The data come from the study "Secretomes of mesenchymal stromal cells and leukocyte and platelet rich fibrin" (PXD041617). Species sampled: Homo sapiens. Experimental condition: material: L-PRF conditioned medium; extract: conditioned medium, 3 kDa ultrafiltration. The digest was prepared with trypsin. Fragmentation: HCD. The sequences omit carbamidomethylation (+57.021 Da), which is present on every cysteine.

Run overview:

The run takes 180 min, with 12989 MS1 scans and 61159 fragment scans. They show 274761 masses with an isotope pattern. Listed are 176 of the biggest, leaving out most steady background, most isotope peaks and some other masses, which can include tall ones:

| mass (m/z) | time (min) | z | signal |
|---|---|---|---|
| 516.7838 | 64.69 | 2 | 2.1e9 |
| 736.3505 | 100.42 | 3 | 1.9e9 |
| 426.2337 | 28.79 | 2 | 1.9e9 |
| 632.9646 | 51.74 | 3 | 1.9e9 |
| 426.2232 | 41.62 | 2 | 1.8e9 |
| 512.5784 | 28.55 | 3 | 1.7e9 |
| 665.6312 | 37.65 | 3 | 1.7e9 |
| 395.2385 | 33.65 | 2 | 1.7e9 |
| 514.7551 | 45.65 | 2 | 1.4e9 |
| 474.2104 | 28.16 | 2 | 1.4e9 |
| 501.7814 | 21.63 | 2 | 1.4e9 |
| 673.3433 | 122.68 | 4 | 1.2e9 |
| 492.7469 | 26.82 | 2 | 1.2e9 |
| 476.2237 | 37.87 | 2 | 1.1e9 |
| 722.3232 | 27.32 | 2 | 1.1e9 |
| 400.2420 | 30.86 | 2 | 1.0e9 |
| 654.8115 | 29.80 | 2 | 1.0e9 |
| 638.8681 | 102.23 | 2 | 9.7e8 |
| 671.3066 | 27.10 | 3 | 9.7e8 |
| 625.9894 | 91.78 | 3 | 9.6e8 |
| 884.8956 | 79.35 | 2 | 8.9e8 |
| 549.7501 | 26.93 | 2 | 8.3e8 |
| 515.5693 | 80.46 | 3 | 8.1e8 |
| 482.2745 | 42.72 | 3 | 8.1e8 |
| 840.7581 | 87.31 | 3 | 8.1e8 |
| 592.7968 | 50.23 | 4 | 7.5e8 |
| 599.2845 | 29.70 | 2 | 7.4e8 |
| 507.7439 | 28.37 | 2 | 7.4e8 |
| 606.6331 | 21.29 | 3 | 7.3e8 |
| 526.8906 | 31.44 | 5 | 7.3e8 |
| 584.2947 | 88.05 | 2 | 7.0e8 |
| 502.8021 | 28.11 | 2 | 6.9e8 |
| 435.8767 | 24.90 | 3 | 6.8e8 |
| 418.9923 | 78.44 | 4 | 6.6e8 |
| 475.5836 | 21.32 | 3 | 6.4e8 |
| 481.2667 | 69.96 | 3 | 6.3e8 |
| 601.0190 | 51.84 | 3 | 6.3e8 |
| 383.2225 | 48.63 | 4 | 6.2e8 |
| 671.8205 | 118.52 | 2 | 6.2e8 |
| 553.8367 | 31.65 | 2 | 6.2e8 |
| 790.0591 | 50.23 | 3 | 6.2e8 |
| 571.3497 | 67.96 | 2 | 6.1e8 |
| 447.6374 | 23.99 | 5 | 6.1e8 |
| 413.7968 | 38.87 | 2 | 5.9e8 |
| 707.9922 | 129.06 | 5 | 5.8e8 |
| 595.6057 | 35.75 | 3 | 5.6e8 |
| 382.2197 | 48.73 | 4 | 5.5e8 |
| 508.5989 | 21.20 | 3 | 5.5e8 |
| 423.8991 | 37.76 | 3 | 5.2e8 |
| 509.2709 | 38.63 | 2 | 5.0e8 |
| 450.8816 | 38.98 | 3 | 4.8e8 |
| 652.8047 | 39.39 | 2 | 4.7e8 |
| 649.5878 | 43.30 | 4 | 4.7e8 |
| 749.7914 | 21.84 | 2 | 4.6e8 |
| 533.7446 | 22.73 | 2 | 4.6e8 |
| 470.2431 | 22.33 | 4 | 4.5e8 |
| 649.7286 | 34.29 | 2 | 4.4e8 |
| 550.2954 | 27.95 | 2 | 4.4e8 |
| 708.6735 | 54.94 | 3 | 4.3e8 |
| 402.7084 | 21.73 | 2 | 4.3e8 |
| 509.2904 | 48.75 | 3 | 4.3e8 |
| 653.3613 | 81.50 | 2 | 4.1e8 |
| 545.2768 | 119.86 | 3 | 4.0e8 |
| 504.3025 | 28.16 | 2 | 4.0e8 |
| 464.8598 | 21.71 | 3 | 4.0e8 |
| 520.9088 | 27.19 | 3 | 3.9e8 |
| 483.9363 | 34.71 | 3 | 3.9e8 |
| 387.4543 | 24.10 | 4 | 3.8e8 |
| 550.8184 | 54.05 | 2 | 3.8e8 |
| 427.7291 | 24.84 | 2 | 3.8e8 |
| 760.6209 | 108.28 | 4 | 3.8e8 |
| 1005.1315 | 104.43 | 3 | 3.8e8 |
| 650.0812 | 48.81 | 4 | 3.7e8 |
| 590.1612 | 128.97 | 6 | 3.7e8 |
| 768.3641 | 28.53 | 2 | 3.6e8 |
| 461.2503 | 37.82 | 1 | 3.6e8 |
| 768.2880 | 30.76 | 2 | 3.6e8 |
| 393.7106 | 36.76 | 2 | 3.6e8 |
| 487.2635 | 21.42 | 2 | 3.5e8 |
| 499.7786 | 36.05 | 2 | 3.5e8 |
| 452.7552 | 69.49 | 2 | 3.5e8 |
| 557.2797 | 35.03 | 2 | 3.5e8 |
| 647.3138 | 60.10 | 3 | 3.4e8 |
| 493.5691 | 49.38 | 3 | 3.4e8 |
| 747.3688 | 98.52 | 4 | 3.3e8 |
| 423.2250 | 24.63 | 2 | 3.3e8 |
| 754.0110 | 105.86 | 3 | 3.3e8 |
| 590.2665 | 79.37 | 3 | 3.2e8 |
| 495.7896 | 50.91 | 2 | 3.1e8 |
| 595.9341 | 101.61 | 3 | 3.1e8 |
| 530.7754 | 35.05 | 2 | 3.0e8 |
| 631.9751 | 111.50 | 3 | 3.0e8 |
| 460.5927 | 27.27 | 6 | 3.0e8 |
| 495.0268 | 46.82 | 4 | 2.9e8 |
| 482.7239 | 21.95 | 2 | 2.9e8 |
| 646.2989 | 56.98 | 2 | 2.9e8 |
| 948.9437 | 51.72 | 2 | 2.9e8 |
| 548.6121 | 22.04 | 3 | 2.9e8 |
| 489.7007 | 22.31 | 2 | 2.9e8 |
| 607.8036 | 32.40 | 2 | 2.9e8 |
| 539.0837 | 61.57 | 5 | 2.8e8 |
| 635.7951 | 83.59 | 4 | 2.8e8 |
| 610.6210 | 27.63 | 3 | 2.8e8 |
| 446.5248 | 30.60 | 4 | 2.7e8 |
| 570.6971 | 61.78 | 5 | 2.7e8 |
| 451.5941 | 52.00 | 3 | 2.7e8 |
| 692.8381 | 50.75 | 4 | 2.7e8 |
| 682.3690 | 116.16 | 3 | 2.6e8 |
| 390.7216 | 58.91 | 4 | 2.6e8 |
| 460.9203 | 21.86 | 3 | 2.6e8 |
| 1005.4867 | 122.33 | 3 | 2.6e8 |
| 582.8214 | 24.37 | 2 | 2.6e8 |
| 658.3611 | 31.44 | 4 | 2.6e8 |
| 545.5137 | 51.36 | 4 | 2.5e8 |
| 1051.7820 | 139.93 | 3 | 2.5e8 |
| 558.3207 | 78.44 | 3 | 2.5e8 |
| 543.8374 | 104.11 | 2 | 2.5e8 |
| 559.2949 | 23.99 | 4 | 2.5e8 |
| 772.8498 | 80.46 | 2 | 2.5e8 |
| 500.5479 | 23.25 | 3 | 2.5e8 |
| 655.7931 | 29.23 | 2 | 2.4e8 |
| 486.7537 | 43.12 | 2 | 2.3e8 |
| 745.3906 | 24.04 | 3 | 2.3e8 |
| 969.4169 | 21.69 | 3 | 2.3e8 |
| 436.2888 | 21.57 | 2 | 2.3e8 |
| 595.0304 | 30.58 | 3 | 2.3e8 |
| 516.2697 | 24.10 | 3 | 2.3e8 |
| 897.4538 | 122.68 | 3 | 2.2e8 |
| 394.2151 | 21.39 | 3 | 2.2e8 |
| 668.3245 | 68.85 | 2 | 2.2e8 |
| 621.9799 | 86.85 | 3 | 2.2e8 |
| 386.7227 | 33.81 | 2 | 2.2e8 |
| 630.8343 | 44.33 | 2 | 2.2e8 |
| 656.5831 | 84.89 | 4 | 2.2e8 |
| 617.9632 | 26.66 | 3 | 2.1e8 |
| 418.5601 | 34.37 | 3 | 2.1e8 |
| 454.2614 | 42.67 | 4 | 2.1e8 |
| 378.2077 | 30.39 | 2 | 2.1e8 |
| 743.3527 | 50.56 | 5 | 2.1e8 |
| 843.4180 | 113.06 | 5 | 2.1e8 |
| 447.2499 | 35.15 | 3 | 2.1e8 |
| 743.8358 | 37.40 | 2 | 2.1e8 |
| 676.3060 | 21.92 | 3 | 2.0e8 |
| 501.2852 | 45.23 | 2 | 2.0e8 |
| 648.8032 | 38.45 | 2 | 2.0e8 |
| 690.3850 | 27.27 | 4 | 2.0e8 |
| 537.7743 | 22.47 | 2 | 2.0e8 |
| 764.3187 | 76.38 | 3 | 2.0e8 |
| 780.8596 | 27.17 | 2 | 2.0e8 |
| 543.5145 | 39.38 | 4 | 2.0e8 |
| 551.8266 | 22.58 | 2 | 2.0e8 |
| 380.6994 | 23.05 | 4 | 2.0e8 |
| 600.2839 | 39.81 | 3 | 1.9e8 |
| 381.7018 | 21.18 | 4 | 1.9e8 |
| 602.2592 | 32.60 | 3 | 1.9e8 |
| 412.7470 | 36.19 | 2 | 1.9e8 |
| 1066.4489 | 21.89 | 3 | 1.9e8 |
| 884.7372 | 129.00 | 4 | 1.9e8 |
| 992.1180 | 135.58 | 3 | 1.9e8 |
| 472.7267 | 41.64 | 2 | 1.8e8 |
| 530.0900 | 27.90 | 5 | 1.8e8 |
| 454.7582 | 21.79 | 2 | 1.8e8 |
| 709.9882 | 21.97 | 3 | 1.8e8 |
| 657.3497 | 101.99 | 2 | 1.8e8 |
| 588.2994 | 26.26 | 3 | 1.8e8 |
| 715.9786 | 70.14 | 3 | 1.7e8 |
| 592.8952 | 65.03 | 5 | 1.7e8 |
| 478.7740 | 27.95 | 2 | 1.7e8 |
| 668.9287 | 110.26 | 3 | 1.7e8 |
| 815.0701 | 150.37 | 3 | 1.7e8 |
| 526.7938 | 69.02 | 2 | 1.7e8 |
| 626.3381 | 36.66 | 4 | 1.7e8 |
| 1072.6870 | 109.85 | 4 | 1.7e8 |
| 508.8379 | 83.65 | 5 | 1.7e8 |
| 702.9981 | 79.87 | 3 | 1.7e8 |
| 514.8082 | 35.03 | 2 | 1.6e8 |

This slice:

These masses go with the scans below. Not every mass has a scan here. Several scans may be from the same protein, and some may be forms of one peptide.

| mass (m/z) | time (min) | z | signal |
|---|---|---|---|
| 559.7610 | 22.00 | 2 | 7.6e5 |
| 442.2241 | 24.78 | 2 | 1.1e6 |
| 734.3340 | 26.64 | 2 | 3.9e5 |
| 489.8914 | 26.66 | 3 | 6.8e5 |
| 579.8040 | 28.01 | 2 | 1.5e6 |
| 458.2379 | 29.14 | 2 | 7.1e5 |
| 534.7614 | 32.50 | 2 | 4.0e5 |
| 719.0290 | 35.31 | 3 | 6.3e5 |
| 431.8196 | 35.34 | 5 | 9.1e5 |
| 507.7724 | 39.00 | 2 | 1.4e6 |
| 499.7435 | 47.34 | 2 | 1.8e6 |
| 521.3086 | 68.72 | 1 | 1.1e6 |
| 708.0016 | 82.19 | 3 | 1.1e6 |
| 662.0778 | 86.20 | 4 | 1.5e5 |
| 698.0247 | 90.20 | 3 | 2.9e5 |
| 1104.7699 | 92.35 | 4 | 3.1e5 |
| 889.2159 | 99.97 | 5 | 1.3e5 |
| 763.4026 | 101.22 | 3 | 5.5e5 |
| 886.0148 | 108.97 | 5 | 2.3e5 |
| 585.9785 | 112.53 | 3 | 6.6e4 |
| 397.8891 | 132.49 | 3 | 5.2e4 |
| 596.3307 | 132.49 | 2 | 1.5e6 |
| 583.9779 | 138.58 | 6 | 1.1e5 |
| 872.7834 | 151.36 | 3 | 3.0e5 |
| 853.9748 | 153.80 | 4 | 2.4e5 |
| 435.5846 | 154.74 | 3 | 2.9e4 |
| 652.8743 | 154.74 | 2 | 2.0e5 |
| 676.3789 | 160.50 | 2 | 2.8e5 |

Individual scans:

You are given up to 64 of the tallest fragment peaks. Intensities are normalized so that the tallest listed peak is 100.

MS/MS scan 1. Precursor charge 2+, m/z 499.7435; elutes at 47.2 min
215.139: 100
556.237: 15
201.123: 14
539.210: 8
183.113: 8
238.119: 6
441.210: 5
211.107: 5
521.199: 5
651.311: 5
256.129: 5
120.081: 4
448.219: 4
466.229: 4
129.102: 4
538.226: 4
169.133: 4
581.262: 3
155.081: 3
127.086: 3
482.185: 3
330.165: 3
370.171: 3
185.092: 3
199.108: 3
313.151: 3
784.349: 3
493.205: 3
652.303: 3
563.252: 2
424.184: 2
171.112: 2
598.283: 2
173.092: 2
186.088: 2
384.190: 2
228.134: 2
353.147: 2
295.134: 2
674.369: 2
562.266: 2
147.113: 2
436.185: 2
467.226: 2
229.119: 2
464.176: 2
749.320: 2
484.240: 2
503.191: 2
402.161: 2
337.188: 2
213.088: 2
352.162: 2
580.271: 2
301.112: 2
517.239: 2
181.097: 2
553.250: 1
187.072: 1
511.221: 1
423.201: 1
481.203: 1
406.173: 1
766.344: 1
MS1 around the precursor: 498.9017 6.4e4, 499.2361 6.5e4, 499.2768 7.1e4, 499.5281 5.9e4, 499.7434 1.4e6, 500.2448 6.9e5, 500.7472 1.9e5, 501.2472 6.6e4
Fragment matches:
- 215.139: y2 +PV
- 330.165: y3 +D
- 229.119: b2 +EV
- 484.240: b5 +GPT
- 598.283: b6 +N
- 784.349: b8 +AD
- 211.107: b2-H2O
- 466.229: b5-H2O
- 580.271: b6-H2O
- 581.262: b6-NH3
- 651.311: b7-H2O
- 766.344: b8-H2O
- 201.123: a2
- 127.086: int GP-CO
- 155.081: int GP
- 171.112: int PT-CO
- 181.097: int PT-H2O
- 185.092: int DP-CO
- 186.088: int NA
- 187.072: int AD
- 199.108: int PT
- 213.088: int DP
- 238.119: int GPT-H2O
- 256.129: int GPT
- 301.112: int NAD
- 313.151: int PTN
- 370.171: int GPTN
- 384.190: int PTNA
- 402.161: int TNAD
Assignment: EVGPTNADPV
Estimated confidence: very high
Source protein: Ceruloplasmin (CP, P00450)

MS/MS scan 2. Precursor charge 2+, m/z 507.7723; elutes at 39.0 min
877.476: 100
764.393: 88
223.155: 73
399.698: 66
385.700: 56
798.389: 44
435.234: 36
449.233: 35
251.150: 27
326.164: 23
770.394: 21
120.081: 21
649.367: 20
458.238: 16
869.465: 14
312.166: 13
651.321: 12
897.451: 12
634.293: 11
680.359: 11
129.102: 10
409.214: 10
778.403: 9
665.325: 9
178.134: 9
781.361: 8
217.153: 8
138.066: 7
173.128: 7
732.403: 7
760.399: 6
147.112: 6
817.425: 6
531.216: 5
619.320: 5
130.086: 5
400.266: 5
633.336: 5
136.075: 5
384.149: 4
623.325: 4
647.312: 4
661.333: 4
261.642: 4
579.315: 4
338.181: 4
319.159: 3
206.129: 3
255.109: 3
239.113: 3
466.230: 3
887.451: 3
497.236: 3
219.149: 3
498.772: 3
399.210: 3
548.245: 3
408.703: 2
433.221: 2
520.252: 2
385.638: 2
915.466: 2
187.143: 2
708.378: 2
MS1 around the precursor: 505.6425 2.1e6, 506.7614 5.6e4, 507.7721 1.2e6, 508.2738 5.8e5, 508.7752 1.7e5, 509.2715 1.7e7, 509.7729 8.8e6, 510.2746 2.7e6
Fragment matches:
- 217.153: y2 +VV
- 649.367: y5 +REF
- 764.393: y6 +D
- 877.476: y7 +I
- 251.150: b2 +HI
- 261.642: b4^2+ +DR
- 651.321: b5 +E
- 326.164: b5^2+
- 798.389: b6 +F
- 399.698: b6^2+
- 897.451: b7 +V
- 449.233: b7^2+
- 634.293: b5-NH3
- 781.361: b6-NH3
- 223.155: a2
- 338.181: a3
- 623.325: a5
- 770.394: a6
- 869.465: a7
- 498.772: parent-H2O^2+
- 433.221: int REF
- 548.245: int DREF
- 120.081: immonium F
Assignment: HIDREFVV
Estimated confidence: very high
Source protein: Ceruloplasmin (CP, P00450)

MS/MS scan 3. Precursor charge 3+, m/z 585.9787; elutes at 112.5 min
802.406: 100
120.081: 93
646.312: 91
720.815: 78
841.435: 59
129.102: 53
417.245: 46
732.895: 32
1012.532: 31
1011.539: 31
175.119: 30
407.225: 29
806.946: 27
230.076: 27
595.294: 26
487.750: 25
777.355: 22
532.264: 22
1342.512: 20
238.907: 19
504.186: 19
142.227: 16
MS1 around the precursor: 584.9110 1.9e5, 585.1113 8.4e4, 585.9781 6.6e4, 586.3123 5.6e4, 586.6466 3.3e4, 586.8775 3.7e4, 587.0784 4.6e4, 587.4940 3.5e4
Fragment matches:
- 175.119: y1 +R
- 417.245: y3 +LE
- 532.264: y4 +D
- 646.312: y5 +N
- 802.406: y7 +GV
- 732.895: y12^2+
- 595.294: b5
- 841.435: b7 +VF
- 1011.539: b9 +IG
- 230.076: int ND
- 120.081: immonium F
Assignment: SGFFRVFIGVNDLER
Estimated confidence: very high
Source protein: Collectin-10 (COLEC10, Q9Y6Z7)

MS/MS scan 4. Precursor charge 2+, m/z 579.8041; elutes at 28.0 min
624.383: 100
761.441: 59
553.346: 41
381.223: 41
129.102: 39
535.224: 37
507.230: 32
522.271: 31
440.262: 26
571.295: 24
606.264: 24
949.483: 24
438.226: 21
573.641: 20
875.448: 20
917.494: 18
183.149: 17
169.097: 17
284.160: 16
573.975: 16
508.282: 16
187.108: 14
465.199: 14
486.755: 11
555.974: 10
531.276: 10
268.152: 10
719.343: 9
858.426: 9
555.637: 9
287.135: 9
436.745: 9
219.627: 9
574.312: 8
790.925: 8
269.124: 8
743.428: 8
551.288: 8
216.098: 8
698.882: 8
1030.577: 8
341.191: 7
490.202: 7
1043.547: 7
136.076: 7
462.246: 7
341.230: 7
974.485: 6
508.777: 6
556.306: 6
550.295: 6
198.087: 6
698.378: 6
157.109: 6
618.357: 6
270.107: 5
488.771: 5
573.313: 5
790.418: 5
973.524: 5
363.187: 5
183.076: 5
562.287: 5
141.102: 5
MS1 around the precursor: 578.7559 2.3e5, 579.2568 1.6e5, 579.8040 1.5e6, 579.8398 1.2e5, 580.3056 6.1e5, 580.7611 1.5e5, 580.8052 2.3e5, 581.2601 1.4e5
Fragment matches:
- 187.108: y2 +AP
- 284.160: y3 +P
- 440.262: y4 +R
- 553.346: y5 +L
- 624.383: y6 +A
- 761.441: y7 +H
- 381.223: y7^2+
- 488.771: y9^2+ +SQ
- 183.076: b2 +[Gln->pyro-Glu]-QA
- 270.107: b3 +S
- 535.224: b5 +QH
- 606.264: b6 +A
- 719.343: b7 +L
- 875.448: b8 +R
- 438.226: b8^2+
- 486.755: b9^2+ +P
- 1043.547: b10 +A
- 522.271: b10^2+
- 169.097: y2-H2O
- 436.745: y8-NH3^2+
- 858.426: b8-NH3
- 507.230: a5
- 571.295: parent-NH3^2+
- 198.087: int SQ-H2O
- 216.098: int SQ
- 269.124: int ASQ-H2O
- 287.135: int ASQ
- 341.230: int ALR
Assignment: [Gln->pyro-Glu]-QASQHALRPAP
Estimated confidence: very high
Source protein: Protein unc-13 homolog D (UNC13D, Q70J99)

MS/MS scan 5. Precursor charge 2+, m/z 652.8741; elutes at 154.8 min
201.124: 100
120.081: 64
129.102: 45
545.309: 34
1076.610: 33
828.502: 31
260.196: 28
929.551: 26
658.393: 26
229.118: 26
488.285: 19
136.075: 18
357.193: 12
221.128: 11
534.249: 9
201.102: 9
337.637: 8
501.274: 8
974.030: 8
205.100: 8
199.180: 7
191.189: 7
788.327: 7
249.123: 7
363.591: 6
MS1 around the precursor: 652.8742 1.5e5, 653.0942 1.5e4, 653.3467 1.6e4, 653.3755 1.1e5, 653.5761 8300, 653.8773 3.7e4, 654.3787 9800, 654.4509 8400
Fragment matches:
- 260.196: y2 +KI
- 488.285: y4 +PM
- 545.309: y5 +G
- 658.393: y6 +I
- 828.502: y8 +GL
- 929.551: y9 +T
- 1076.610: y10 +F
- 229.118: b2 +DI
- 534.249: b5 +FTG
- 201.124: a2
- 221.128: int FT-CO
- 249.123: int FT
- 357.193: int PMK
- 120.081: immonium F
Assignment: DIFTGLIGPMKI
Estimated confidence: high
Source protein: Ceruloplasmin (CP, P00450)

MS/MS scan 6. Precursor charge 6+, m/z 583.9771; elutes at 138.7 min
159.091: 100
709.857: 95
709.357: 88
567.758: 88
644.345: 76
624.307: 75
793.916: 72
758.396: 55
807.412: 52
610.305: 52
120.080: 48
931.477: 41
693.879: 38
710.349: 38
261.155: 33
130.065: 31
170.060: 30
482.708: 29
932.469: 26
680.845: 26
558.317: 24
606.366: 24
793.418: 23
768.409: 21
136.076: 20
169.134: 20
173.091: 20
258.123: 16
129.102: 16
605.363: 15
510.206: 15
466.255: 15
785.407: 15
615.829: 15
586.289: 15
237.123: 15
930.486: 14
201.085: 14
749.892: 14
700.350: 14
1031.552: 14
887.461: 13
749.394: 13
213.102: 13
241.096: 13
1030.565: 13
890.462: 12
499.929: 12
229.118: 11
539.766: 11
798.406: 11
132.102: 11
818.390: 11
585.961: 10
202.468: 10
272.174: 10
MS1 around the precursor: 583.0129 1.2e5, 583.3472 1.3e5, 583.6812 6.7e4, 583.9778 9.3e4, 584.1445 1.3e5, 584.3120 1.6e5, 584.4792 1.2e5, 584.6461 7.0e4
Fragment matches:
- 261.155: y2 +NK
- 558.317: y9^2+
- 615.829: y10^2+ +D
- 644.345: y11^2+ +G
- 693.879: y12^2+ +V
- 758.396: y13^2+ +E
- 793.916: y14^2+ +A
- 482.708: b8^2+
- 567.758: b10^2+ +LG
- 624.307: b11^2+ +I
- 680.845: b12^2+ +L
- 709.357: b13^2+ +G
- 807.412: b15^2+ +PV
- 129.102: y1-H2O
- 749.394: y13-H2O^2+
- 749.892: y13-NH3^2+
- 785.407: y14-NH3^2+
- 700.350: b13-H2O^2+
- 798.406: b15-H2O^2+
- 173.091: int AE-CO
- 201.085: int AE
- 229.118: int EV
- 258.123: int WA
- 120.080: immonium F
- 159.091: immonium W
- 709.857: b13^2+ 13C
Assignment: ERGPEEEHLGILGPVIWAEVGDTIRVTFHNK
Estimated confidence: high
Source protein: Ceruloplasmin (CP, P00450)

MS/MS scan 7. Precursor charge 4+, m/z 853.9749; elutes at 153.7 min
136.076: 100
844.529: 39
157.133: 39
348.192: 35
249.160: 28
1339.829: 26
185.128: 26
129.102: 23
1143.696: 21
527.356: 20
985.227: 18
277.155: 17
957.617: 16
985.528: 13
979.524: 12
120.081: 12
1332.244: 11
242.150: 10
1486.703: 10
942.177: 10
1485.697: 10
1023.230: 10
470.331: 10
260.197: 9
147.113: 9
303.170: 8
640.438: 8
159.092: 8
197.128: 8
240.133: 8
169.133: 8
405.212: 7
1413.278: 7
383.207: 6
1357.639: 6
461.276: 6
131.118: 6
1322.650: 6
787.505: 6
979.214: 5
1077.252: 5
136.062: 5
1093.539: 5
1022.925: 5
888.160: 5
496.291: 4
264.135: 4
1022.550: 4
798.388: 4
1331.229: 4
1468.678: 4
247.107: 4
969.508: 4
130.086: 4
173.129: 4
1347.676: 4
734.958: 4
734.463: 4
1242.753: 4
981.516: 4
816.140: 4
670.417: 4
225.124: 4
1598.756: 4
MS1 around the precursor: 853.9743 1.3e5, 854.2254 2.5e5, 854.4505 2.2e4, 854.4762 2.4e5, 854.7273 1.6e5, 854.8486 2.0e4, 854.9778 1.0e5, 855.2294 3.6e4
Fragment matches:
- 147.113: y1 +K
- 260.197: y2 +I
- 470.331: y4 +PI
- 527.356: y5 +G
- 640.438: y6 +L
- 787.505: y7 +F
- 844.529: y8 +G
- 957.617: y9 +L
- 1143.696: y10 +W
- 1242.753: y11 +V
- 1339.829: y12 +P
- 670.417: y12^2+
- 734.463: y13^2+ +K
- 1331.229: y23^2+
- 942.177: y24^3+ +Y
- 1022.550: y26^3+ +LQ
- 185.128: b2 +AL
- 348.192: b3 +Y
- 461.276: b4 +L
- 129.102: y1-H2O
- 130.086: y1-NH3
- 157.133: a2
- 169.133: int PV-CO
- 197.128: int PV
- 242.150: int LQ
- 249.160: int LY-CO
- 277.155: int LY
- 383.207: int PVW
- 405.212: int YLQ
- 496.291: int PVWL
- 120.081: immonium F
- 136.076: immonium Y
- 159.092: immonium W
- 734.958: y13^2+ 13C
Assignment: ALYLQYTDETFRTTIEKPVWLGFLGPIIK
Estimated confidence: very high
Source protein: Ceruloplasmin (CP, P00450)

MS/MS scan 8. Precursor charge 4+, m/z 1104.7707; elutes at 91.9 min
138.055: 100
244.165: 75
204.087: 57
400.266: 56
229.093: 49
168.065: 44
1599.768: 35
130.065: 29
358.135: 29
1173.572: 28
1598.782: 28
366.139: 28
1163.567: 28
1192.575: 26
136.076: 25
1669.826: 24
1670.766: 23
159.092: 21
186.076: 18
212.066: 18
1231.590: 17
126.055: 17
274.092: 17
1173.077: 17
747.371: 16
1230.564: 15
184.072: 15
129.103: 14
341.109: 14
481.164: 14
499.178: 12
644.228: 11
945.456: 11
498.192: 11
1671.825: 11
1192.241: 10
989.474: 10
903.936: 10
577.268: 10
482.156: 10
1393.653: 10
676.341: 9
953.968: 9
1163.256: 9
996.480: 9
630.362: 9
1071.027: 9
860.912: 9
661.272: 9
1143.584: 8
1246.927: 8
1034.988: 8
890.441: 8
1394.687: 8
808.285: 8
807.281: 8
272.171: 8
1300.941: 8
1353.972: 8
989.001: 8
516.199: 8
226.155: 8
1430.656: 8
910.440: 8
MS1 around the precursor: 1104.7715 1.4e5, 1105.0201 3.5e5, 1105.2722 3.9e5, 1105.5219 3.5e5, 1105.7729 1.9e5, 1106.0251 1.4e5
Fragment matches:
- 244.165: y2 +PK
- 630.362: y5 +WTV
- 1598.782: y13
- 1669.826: y14 +A
- 1173.077: y21^2+
- 1163.256: y31^3+
- 1192.241: y32^3+ +S
- 1300.941: y34^3+ +YY
- 229.093: b2 +NN
- 358.135: b3 +E
- 516.199: b5 +GT
- 129.103: y1-H2O
- 226.155: y2-H2O
- 212.066: b2-NH3
- 341.109: b3-NH3
- 498.192: b5-H2O
- 499.178: b5-NH3
- 136.076: immonium Y
- 159.092: immonium W
- 1173.572: y21^2+ 13C
- 1192.575: y32^3+ 13C
Assignment: NNEGTYYSPNYNPQSRSVPPSASHVAPTETFTYEWTVPK
Estimated confidence: high
Source protein: Ceruloplasmin (CP, P00450)

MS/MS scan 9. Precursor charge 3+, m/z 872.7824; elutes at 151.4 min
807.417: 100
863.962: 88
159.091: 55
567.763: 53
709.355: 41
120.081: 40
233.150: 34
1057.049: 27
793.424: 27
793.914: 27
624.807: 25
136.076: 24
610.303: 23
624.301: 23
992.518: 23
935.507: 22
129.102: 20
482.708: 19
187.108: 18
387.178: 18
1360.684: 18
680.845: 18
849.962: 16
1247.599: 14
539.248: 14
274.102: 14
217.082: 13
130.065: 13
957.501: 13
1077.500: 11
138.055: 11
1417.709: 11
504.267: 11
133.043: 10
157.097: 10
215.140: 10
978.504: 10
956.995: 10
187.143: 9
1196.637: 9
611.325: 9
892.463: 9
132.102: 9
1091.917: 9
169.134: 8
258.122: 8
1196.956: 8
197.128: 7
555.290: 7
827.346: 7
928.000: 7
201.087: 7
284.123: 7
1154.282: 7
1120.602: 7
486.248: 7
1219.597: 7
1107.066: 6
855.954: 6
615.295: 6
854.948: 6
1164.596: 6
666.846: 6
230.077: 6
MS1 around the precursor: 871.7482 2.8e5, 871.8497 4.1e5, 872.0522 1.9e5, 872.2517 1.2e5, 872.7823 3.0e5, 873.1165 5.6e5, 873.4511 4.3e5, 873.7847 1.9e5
Against scan 6, this peptide measures about 882.49 Da lighter. Shared peaks include scan 6's b8^2+, b10^2+, b11^2+, b12^2+, b13^2+ and b15^2+.
Fragment matches:
- 132.102: y1 +I
- 233.150: y2 +T
- 504.267: y5 +VGD
- 827.346: b7
- 482.708: b8^2+ +H
- 1077.500: b9 +L
- 539.248: b9^2+
- 567.763: b10^2+ +G
- 1247.599: b11 +I
- 624.301: b11^2+
- 1360.684: b12 +L
- 680.845: b12^2+
- 1417.709: b13 +G
- 709.355: b13^2+
- 807.417: b15^2+ +PV
- 863.962: b16^2+ +I
- 956.995: b17^2+ +W
- 992.518: b18^2+ +A
- 1057.049: b19^2+ +E
- 215.140: y2-H2O
- 486.248: y5-H2O
- 615.295: y6-H2O
- 854.948: b16-H2O^2+
- 129.102: int VG-CO
- 157.097: int VG
- 169.134: int PV-CO
- 197.128: int PV
- 201.087: int AE
- 217.082: int DT
- 258.122: int WA
- 274.102: int GDT
- 284.123: int GPE
- 159.091: immonium W
- 624.807: b11^2+ 13C
- 957.501: b17^2+ 13C
Assignment: ERGPEEEHLGILGPVIWAEVGDTI
Estimated confidence: very high
Source protein: Ceruloplasmin (CP, P00450)

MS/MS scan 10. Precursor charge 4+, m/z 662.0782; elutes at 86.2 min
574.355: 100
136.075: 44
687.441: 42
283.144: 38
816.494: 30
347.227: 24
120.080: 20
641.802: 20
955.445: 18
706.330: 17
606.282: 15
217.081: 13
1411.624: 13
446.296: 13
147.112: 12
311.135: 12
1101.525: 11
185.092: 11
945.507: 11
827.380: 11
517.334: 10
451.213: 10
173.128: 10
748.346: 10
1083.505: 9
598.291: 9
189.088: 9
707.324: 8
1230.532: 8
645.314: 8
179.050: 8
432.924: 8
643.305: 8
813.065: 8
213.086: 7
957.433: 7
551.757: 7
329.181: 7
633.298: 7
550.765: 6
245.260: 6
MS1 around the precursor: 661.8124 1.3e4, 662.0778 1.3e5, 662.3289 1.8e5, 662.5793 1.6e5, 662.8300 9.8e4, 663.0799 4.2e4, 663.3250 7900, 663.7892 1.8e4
Fragment matches:
- 147.112: y1 +K
- 347.227: y3 +TV
- 446.296: y4 +V
- 517.334: y5 +A
- 574.355: y6 +G
- 687.441: y7 +L
- 816.494: y8 +E
- 945.507: y9 +E
- 311.135: b2 +YF
- 827.380: b6
- 955.445: b7 +Q
- 1083.505: b8 +Q
- 606.282: b9^2+ +Q
- 641.802: b10^2+ +A
- 1411.624: b11 +E
- 706.330: b11^2+
- 633.298: b10-NH3^2+
- 748.346: b12-NH3^2+
- 283.144: a2
- 189.088: int TS
- 217.081: int SE
- 329.181: int GAVT
- 120.080: immonium F
- 136.075: immonium Y
Assignment: YFCSRIQQQAETTSEELGAVTVK
Estimated confidence: very high
Source protein: Protein unc-13 homolog D (UNC13D, Q70J99)

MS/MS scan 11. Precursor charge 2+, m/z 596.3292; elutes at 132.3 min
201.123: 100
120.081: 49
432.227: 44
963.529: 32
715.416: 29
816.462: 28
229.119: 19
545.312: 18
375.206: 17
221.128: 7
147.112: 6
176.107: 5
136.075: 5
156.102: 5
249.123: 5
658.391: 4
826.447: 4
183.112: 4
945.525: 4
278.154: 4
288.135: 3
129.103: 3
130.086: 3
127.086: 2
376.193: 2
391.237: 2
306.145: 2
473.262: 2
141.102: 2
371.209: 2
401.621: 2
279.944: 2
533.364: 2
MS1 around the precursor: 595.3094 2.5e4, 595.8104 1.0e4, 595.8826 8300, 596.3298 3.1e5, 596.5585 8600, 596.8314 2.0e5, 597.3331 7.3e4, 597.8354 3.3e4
Compared with scan 5, this peptide measures about 113.09 Da lighter. Shared peaks include that scan's b2. Moved by the same mass: that scan's y5 to 432.227 (y4 here), y6 to 545.312 (y5 here), y8 to 715.416 (y7 here), y9 to 816.462 (y8 here), y10 to 963.529 (y9 here).
Fragment matches:
- 147.112: y1 +K
- 278.154: y2 +M
- 375.206: y3 +P
- 432.227: y4 +G
- 545.312: y5 +I
- 658.391: y6 +L
- 715.416: y7 +G
- 816.462: y8 +T
- 963.529: y9 +F
- 229.119: b2 +DI
- 376.193: b3 +F
- 129.103: y1-H2O
- 130.086: y1-NH3
- 945.525: y9-H2O
- 473.262: y9-H2O^2+
- 201.123: a2
- 221.128: int FT-CO
- 249.123: int FT
- 288.135: int FTG-H2O
- 306.145: int FTG
- 120.081: immonium F
Assignment: DIFTGLIGPMK
Estimated confidence: very high
Source protein: Ceruloplasmin (CP, P00450)

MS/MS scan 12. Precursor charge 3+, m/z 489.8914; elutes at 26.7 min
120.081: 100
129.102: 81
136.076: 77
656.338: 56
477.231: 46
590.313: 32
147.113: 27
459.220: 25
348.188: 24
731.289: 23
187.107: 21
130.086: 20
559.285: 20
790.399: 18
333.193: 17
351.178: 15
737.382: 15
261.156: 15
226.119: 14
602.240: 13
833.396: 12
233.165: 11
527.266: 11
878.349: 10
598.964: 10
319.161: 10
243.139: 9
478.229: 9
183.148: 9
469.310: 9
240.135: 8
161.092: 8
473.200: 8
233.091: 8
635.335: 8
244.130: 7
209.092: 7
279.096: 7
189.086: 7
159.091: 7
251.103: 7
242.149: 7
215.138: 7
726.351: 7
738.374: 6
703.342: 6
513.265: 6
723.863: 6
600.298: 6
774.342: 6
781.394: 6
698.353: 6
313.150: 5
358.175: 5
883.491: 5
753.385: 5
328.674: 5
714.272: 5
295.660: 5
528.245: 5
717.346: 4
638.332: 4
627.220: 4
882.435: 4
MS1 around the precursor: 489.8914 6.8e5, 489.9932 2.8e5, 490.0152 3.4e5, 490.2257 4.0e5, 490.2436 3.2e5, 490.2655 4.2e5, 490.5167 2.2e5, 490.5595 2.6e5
Fragment matches:
- 147.113: y1 +K
- 261.156: y2 +N
- 348.188: y3 +S
- 477.231: y4 +E
- 590.313: y5 +I
- 295.660: y5^2+
- 737.382: y6 +F
- 358.175: b3 +NKD
- 473.200: b4 +D
- 602.240: b5 +E
- 731.289: b6 +E
- 878.349: b7 +F
- 129.102: y1-H2O
- 130.086: y1-NH3
- 244.130: y2-NH3
- 459.220: y4-H2O
- 226.119: b2-NH3
- 120.081: immonium F
Assignment: NKDDEEFIESNK
Estimated confidence: very high
Source protein: Ceruloplasmin (CP, P00450)

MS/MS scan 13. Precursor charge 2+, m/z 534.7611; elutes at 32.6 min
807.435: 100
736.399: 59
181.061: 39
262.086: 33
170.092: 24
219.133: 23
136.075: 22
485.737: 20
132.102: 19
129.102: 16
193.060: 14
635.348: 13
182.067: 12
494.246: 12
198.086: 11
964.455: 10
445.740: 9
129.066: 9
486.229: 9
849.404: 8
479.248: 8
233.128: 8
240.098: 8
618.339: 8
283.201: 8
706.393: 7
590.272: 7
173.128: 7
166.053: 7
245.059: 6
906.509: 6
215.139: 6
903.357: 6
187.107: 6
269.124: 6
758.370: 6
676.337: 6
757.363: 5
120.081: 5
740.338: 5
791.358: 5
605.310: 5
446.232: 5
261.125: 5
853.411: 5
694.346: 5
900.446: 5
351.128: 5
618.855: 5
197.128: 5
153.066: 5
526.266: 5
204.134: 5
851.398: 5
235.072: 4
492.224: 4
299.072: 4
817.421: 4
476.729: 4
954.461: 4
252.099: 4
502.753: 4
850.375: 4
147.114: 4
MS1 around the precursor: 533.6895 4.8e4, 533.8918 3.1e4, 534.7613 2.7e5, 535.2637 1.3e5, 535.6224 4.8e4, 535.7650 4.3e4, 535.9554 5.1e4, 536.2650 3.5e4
Fragment matches:
- 132.102: y1 +I
- 219.133: y2 +S
- 479.248: y4 +PY
- 635.348: y5 +R
- 736.399: y6 +T
- 807.435: y7 +A
- 954.461: y8 +M[Oxidation]
- 262.086: b2 +NM[Oxidation]
- 590.272: b5 +ATR
- 850.375: b7 +PY
- 198.086: b2-CH4SO
- 245.059: b2-NH3
- 269.124: b3-CH4SO
- 233.128: int PY-CO
- 261.125: int PY
- 136.075: immonium Y
Assignment: NM[Oxidation]ATRPYSI
Estimated confidence: very high
Source protein: Ceruloplasmin (CP, P00450)

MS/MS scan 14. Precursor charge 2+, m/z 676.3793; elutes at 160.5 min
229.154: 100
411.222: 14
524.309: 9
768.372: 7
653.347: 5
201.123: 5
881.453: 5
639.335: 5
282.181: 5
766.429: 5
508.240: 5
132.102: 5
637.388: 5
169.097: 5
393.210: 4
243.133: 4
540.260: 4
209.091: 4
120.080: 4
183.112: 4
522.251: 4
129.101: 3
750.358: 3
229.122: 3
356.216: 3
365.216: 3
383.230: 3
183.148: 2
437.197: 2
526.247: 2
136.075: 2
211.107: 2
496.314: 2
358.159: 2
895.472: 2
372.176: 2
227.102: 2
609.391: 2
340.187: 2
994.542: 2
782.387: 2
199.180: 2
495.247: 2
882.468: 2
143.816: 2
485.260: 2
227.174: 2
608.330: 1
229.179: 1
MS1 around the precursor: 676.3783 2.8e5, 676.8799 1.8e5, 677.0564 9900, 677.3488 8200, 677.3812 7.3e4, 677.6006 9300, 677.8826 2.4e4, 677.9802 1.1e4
Fragment matches:
- 132.102: y1 +I
- 229.154: y2 +P
- 229.122: b2 +EV
- 358.159: b3 +E
- 526.247: b5 +PA
- 639.335: b6 +L
- 768.372: b7 +E
- 881.453: b8 +L
- 994.542: b9 +L
- 340.187: y3-H2O
- 211.107: b2-H2O
- 437.197: b4-H2O
- 508.240: b5-H2O
- 750.358: b7-H2O
- 201.123: a2
- 169.097: int PA
- 199.180: int LL-CO
- 209.091: int EP-H2O
- 227.102: int EP
- 227.174: int LL
- 243.133: int LE
- 282.181: int PAL
- 356.216: int LEL
- 411.222: int EPAL
- 485.260: int ELLE
- 524.309: int PALEL
- 637.388: int PALELL
Assignment: EVEPALELLEPI
Estimated confidence: high
Source protein: Rab GDP dissociation inhibitor alpha (GDI1, P31150)

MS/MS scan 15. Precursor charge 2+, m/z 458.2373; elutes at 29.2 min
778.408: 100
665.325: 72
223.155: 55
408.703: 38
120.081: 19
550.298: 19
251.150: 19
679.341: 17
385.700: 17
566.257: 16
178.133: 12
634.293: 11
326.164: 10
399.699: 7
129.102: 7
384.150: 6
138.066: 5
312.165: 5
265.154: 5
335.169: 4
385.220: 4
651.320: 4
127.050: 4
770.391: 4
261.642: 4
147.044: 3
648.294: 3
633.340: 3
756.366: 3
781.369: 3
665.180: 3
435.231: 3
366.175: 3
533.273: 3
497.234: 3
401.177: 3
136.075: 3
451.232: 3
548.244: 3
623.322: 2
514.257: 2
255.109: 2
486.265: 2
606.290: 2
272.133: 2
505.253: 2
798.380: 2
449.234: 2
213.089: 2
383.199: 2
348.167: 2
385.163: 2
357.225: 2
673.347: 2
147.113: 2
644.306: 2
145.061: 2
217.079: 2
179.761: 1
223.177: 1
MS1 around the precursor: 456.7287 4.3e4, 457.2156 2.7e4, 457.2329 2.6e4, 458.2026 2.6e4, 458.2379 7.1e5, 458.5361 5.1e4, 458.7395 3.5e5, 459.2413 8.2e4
Compared with scan 2, this peptide measures about 99.07 Da lighter. Shared peaks include scan 2's b2, b4^2+, b5, b5^2+, b6 and b6^2+. Shifted by that mass: scan 2's y5 to 550.298 (y4 here), y6 to 665.325 (y5 here), y7 to 778.408 (y6 here).
Fragment matches:
- 265.154: y2 +FV
- 550.298: y4 +RE
- 665.325: y5 +D
- 778.408: y6 +I
- 251.150: b2 +HI
- 366.175: b3 +D
- 261.642: b4^2+ +R
- 651.320: b5 +E
- 326.164: b5^2+
- 798.380: b6 +F
- 399.699: b6^2+
- 533.273: y4-NH3
- 648.294: y5-NH3
- 348.167: b3-H2O
- 505.253: b4-NH3
- 634.293: b5-NH3
- 781.369: b6-NH3
- 223.155: a2
- 623.322: a5
- 770.391: a6
- 449.234: parent-H2O^2+
- 272.133: int DR
- 385.220: int IDR
- 401.177: int DRE
- 548.244: int DREF
- 120.081: immonium F
Assignment: HIDREFV
Estimated confidence: very high
Source protein: Ceruloplasmin (CP, P00450)

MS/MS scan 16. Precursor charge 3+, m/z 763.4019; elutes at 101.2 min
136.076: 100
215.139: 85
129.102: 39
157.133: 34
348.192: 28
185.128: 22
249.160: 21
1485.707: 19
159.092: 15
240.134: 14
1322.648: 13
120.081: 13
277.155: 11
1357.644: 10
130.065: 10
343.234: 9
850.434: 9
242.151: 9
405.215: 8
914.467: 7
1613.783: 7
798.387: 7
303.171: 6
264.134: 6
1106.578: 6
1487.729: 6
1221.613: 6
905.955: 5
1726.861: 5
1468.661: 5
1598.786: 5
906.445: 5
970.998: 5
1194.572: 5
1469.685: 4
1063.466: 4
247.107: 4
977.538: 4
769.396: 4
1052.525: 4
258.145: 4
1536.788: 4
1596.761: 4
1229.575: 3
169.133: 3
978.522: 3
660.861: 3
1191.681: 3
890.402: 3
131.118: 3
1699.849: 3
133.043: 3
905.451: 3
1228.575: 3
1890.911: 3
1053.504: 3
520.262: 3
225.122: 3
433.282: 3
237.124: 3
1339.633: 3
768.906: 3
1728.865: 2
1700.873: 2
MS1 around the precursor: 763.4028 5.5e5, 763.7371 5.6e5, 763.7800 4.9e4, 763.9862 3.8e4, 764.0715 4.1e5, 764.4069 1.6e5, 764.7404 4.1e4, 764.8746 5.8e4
Relative to scan 7, the neutral mass is about 1124.69 Da lighter. The peaks in common include scan 7's b2 and b3. Shifted by that mass: scan 7's y12 to 215.139 (y2 here).
Fragment matches:
- 215.139: y2 +PV
- 343.234: y3 +K
- 1191.681: y10
- 660.861: y11^2+ +E
- 1536.788: y13 +TD
- 768.906: y13^2+
- 1699.849: y14 +Y
- 850.434: y14^2+
- 914.467: y15^2+ +Q
- 970.998: y16^2+ +L
- 1052.525: y17^2+ +Y
- 185.128: b2 +AL
- 348.192: b3 +Y
- 905.451: y15-H2O^2+
- 905.955: y15-NH3^2+
- 157.133: a2
- 240.134: int EK-H2O
- 242.151: int LQ
- 249.160: int LY-CO
- 258.145: int EK
- 277.155: int LY
- 405.215: int YLQ
- 120.081: immonium F
- 136.076: immonium Y
Assignment: ALYLQYTDETFRTTIEKPV
Estimated confidence: very high
Source protein: Ceruloplasmin (CP, P00450)

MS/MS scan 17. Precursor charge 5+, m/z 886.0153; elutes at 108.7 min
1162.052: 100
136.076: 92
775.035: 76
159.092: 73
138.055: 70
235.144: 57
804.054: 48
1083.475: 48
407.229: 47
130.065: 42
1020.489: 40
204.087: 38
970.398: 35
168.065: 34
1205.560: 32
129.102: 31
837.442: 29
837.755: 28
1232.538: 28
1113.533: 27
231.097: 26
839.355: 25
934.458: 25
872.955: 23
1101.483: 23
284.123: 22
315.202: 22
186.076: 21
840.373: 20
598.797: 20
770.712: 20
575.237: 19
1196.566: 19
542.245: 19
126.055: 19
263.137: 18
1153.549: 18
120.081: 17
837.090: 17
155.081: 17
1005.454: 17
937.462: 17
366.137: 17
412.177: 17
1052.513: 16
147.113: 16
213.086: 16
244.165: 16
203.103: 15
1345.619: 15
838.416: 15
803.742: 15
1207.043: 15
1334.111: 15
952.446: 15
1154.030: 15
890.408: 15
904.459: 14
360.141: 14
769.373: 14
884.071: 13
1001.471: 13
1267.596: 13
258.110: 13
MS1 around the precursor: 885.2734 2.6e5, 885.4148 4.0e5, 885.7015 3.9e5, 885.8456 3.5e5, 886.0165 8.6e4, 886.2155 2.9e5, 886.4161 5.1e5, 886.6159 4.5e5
Fragment matches:
- 147.113: y1 +K
- 244.165: y2 +P
- 315.202: y3 +A
- 904.459: y8
- 934.458: y16^2+
- 1020.489: y18^2+ +GD
- 1113.533: y20^2+ +GE
- 1162.052: y21^2+ +P
- 775.035: y21^3+
- 1205.560: y22^2+ +S
- 804.054: y22^3+
- 1334.111: y24^2+ +EQ
- 263.137: b2 +VY
- 1101.483: b9
- 1232.538: b10 +M
- 1345.619: b11 +L
- 129.102: y1-H2O
- 1153.549: y21-NH3^2+
- 1196.566: y22-H2O^2+
- 1083.475: b9-H2O
- 235.144: a2
- 155.081: int PG
- 203.103: int TE-CO
- 213.086: int TE-H2O
- 231.097: int TE
- 258.110: int EQ
- 284.123: int PGE
- 360.141: int TEE
- 136.076: immonium Y
Assignment: VYPGEQYTYMLLATEEQSPGEGDGNCVTRIYHSHIDAPK
Estimated confidence: high
Source protein: Ceruloplasmin (CP, P00450)

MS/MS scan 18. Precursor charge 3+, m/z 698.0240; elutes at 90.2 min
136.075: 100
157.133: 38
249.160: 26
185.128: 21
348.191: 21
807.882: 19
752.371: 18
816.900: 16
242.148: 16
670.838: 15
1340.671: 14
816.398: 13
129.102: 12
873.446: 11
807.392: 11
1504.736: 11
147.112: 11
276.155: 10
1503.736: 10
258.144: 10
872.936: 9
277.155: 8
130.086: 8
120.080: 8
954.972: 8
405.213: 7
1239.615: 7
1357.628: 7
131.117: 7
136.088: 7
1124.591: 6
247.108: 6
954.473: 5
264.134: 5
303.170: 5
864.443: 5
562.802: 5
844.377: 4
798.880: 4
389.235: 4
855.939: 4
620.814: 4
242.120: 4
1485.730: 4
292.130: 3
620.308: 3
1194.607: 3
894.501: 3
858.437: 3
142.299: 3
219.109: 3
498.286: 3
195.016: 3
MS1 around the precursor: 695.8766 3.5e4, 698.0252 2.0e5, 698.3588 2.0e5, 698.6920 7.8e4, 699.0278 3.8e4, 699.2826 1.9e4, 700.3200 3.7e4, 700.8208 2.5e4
Compared with scan 16, this peptide measures about 196.13 Da lighter. The peaks in common include that scan's b2 and b3. Shifted by that mass, divided by the ion's charge: scan 16's y11^2+ to 562.802 (y9^2+ here), y13 to 1340.671 (y11 here), y13^2+ to 670.838 (y11^2+ here), y14 to 1503.736 (y12 here), y14^2+ to 752.371 (y12^2+ here).
Fragment matches:
- 147.112: y1 +K
- 276.155: y2 +E
- 389.235: y3 +I
- 894.501: y7
- 498.286: y8^2+ +T
- 1124.591: y9 +E
- 562.802: y9^2+
- 1239.615: y10 +D
- 620.308: y10^2+
- 1340.671: y11 +T
- 670.838: y11^2+
- 1503.736: y12 +Y
- 752.371: y12^2+
- 816.398: y13^2+ +Q
- 872.936: y14^2+ +L
- 954.473: y15^2+ +Y
- 185.128: b2 +AL
- 348.191: b3 +Y
- 129.102: y1-H2O
- 130.086: y1-NH3
- 258.144: y2-H2O
- 1485.730: y12-H2O
- 807.392: y13-H2O^2+
- 807.882: y13-NH3^2+
- 157.133: a2
- 242.148: int LQ
- 249.160: int LY-CO
- 264.134: int QY-CO
- 277.155: int LY
- 292.130: int QY
- 405.213: int YLQ
- 120.080: immonium F
- 136.075: immonium Y
- 620.814: y10^2+ 13C
- 816.900: y13^2+ 13C
- 954.972: y15^2+ 13C
- 1504.736: y12 13C
Assignment: ALYLQYTDETFRTTIEK
Estimated confidence: very high
Source protein: Ceruloplasmin (CP, P00450)

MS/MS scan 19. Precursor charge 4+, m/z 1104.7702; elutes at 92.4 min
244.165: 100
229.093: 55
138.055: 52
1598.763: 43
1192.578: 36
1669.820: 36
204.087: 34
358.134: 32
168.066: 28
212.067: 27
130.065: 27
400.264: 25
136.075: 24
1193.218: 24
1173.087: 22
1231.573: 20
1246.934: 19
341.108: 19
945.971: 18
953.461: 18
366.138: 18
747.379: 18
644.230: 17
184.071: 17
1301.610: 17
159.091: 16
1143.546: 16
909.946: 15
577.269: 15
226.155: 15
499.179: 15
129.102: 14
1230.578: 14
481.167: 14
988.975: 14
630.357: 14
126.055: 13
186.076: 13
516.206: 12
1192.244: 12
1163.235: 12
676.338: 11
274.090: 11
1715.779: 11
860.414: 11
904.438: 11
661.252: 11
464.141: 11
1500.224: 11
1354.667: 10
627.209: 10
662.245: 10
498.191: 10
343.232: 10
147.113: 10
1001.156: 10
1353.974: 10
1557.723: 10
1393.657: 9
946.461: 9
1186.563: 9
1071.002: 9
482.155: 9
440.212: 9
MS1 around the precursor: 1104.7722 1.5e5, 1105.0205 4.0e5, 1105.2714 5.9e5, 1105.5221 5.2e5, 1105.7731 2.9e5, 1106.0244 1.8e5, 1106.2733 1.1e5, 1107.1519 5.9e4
The same precursor as scan 8. Shared peaks include scan 8's b5, y2, y5, y13, y14, y21^2+, y31^3+ and y32^3+.
Fragment matches:
- 147.113: y1 +K
- 244.165: y2 +P
- 343.232: y3 +V
- 630.357: y5 +WT
- 1598.763: y13
- 1669.820: y14 +A
- 953.461: y16^2+ +HV
- 1173.087: y21^2+
- 1500.224: y27^2+
- 1163.235: y31^3+
- 1192.244: y32^3+ +S
- 229.093: b2 +NN
- 358.134: b3 +E
- 516.206: b5 +GT
- 129.102: y1-H2O
- 226.155: y2-H2O
- 212.067: b2-NH3
- 341.108: b3-NH3
- 498.191: b5-H2O
- 499.179: b5-NH3
- 661.252: b6-H2O
- 662.245: b6-NH3
- 440.212: int PPSAS
- 577.269: int PPSASH
- 136.075: immonium Y
- 159.091: immonium W
- 1192.578: y32^3+ 13C
Assignment: NNEGTYYSPNYNPQSRSVPPSASHVAPTETFTYEWTVPK
Estimated confidence: high
Source protein: Ceruloplasmin (CP, P00450)

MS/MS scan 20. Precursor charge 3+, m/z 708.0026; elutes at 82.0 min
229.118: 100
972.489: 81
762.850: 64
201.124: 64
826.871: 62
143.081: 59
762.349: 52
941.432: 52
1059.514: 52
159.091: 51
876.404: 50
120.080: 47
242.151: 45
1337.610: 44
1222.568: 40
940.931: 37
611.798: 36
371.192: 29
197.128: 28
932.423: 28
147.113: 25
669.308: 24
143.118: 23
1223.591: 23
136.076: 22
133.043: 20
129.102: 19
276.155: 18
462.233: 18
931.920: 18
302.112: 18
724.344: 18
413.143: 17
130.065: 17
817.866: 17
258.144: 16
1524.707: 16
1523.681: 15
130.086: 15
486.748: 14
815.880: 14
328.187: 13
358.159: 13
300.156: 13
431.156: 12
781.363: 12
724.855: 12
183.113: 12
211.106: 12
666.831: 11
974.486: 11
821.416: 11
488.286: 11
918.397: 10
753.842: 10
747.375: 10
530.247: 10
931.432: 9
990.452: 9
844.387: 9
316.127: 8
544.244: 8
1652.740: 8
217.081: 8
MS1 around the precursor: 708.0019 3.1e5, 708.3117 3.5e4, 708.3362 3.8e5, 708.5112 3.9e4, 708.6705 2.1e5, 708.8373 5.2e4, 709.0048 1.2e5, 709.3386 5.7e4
Fragment matches:
- 147.113: y1 +K
- 276.155: y2 +E
- 462.233: y3 +W
- 747.375: y5 +RE
- 972.489: y7 +PQ
- 486.748: y7^2+
- 1059.514: y8 +S
- 611.798: y9^2+ +Y
- 1337.610: y10 +D
- 669.308: y10^2+
- 1523.681: y11 +W
- 762.349: y11^2+
- 1652.740: y12 +E
- 826.871: y12^2+
- 876.404: y13^2+ +V
- 940.931: y14^2+ +E
- 990.452: y15^2+ +V
- 143.081: b2 +AA
- 242.151: b3 +V
- 371.192: b4 +E
- 129.102: y1-H2O
- 130.086: y1-NH3
- 258.144: y2-H2O
- 753.842: y11-NH3^2+
- 817.866: y12-H2O^2+
- 931.920: y14-H2O^2+
- 201.124: int VE-CO
- 211.106: int VE-H2O
- 229.118: int VE
- 300.156: int AVE
- 302.112: int WD
- 316.127: int EW
- 328.187: int VEV
- 358.159: int EVE
- 413.143: int EWD-H2O
- 431.156: int EWD
- 136.076: immonium Y
- 159.091: immonium W
- 762.850: y11^2+ 13C
- 932.423: y14-H2O^2+ 13C
- 941.432: y14^2+ 13C
Assignment: AAVEVEWDYSPQREWEK
Estimated confidence: very high
Source protein: Ceruloplasmin (CP, P00450)

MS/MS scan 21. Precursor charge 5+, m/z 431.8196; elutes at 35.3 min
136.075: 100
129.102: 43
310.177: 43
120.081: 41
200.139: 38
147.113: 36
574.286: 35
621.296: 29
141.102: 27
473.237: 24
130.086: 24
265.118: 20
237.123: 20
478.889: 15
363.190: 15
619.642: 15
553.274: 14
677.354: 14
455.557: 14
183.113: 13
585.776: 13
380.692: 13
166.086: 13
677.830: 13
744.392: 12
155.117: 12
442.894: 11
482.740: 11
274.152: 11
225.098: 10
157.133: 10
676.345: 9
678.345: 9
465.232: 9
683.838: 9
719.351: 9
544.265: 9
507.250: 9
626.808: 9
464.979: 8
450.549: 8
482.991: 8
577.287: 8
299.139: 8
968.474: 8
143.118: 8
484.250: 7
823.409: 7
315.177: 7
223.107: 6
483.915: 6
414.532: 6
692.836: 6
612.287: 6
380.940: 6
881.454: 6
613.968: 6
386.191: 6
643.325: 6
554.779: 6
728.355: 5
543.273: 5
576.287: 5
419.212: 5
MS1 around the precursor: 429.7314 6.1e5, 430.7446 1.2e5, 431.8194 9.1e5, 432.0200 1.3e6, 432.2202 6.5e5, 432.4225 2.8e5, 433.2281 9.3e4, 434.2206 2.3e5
Fragment matches:
- 147.113: y1 +K
- 310.177: y2 +Y
- 473.237: y3 +Y
- 237.123: y3^2+
- 574.286: y4 +T
- 744.392: y6 +GI
- 881.454: y7 +H
- 968.474: y8 +S
- 553.274: y9^2+ +H
- 626.808: y10^2+ +F
- 619.642: y15^3+
- 643.325: y16^3+ +A
- 129.102: y1-H2O
- 130.086: y1-NH3
- 544.265: y9-H2O^2+
- 200.139: a2
- 225.098: int HS
- 265.118: int YT
- 315.177: int ASR
- 120.081: immonium F
- 136.075: immonium Y
Assignment: NLASRPYTFHSHGITYYK
Estimated confidence: very high
Source protein: Ceruloplasmin (CP, P00450)

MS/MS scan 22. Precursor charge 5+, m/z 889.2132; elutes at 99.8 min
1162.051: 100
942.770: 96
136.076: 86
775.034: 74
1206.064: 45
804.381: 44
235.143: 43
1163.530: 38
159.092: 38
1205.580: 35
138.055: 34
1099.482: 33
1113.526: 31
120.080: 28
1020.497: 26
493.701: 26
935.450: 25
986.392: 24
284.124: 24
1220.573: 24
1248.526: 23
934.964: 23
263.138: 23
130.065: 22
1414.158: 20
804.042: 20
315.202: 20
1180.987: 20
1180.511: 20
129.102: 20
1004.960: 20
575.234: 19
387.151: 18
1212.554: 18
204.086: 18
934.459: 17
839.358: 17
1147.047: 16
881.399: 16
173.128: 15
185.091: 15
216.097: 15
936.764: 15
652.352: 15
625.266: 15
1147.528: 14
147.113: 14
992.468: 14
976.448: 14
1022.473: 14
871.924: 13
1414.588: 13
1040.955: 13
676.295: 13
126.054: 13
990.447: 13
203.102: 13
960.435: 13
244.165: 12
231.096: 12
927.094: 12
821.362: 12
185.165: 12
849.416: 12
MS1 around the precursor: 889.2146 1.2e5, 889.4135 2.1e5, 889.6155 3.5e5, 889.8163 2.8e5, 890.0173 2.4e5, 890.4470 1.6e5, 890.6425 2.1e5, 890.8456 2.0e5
Relative to scan 17, the neutral mass is about 15.99 Da heavier. Recurring here: scan 17's y3, y16^2+, y18^2+, y20^2+, y21^2+, y21^3+, y22^2+ and y22^3+. Moved by the same mass: that scan's b10 to 1248.526.
Fragment matches:
- 147.113: y1 +K
- 244.165: y2 +P
- 315.202: y3 +A
- 934.459: y16^2+
- 1020.497: y18^2+ +GD
- 1113.526: y20^2+ +GE
- 1162.051: y21^2+ +P
- 775.034: y21^3+
- 1205.580: y22^2+ +S
- 804.042: y22^3+
- 263.138: b2 +VY
- 1248.526: b10
- 129.102: y1-H2O
- 235.143: a2
- 284.124: int PGE
- 387.151: int EEQ
- 676.295: int PGEQYT
- 136.076: immonium Y
- 804.381: y22^3+ 13C
- 934.964: y16^2+ 13C
Assignment: VYPGEQYTYM[Oxidation]LLATEEQSPGEGDGNCVTRIYHSHIDAPK
Estimated confidence: high
Source protein: Ceruloplasmin (CP, P00450)

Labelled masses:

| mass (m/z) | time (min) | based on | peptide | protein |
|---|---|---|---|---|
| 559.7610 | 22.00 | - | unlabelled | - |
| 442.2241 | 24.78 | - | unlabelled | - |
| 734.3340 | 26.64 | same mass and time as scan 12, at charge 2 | NKDDEEFIESNK | CP |
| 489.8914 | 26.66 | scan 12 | NKDDEEFIESNK | CP |
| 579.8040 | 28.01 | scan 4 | [Gln->pyro-Glu]-QASQHALRPAP | UNC13D |
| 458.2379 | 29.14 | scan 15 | HIDREFV | CP |
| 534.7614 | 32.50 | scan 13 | NM[Oxidation]ATRPYSI | CP |
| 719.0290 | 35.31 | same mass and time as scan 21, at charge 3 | NLASRPYTFHSHGITYYK | CP |
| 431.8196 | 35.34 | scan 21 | NLASRPYTFHSHGITYYK | CP |
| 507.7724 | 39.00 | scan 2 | HIDREFVV | CP |
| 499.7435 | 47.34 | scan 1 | EVGPTNADPV | CP |
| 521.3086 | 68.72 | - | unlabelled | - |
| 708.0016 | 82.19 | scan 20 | AAVEVEWDYSPQREWEK | CP |
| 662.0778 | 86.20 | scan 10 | YFCSRIQQQAETTSEELGAVTVK | UNC13D |
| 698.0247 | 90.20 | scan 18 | ALYLQYTDETFRTTIEK | CP |
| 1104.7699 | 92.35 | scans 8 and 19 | NNEGTYYSPNYNPQSRSVPPSASHVAPTETFTYEWTVPK | CP |
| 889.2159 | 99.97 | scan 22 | VYPGEQYTYM[Oxidation]LLATEEQSPGEGDGNCVTRIYHSHIDAPK | CP |
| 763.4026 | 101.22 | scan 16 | ALYLQYTDETFRTTIEKPV | CP |
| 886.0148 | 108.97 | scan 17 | VYPGEQYTYMLLATEEQSPGEGDGNCVTRIYHSHIDAPK | CP |
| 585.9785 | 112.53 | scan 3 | SGFFRVFIGVNDLER | COLEC10 |
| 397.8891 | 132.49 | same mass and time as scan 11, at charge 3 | DIFTGLIGPMK | CP |
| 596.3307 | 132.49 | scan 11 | DIFTGLIGPMK | CP |
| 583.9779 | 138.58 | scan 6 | ERGPEEEHLGILGPVIWAEVGDTIRVTFHNK | CP |
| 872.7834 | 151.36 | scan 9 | ERGPEEEHLGILGPVIWAEVGDTI | CP |
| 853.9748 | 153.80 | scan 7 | ALYLQYTDETFRTTIEKPVWLGFLGPIIK | CP |
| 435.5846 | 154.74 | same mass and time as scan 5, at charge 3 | DIFTGLIGPMKI | CP |
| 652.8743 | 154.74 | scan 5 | DIFTGLIGPMKI | CP |
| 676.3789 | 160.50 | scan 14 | EVEPALELLEPI | GDI1 |

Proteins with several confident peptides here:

- Scans 1, 2, 5, 6, 7, 8, 9, 11, 12, 13, 15, 16, 17, 18, 19, 20, 21 and 22: 16 peptides of Ceruloplasmin (CP, P00450). These scans cover residues 70-98, 111-128, 149-187, 212-219, 438-468, 485-533, 548-559, 737-753, 826-834 and 946-957 of its 1065 residues.
- Scans 4 and 10: 2 peptides of Protein unc-13 homolog D (UNC13D, Q70J99). These scans cover residues 895-917 and 1080-1090 of its 1090 residues.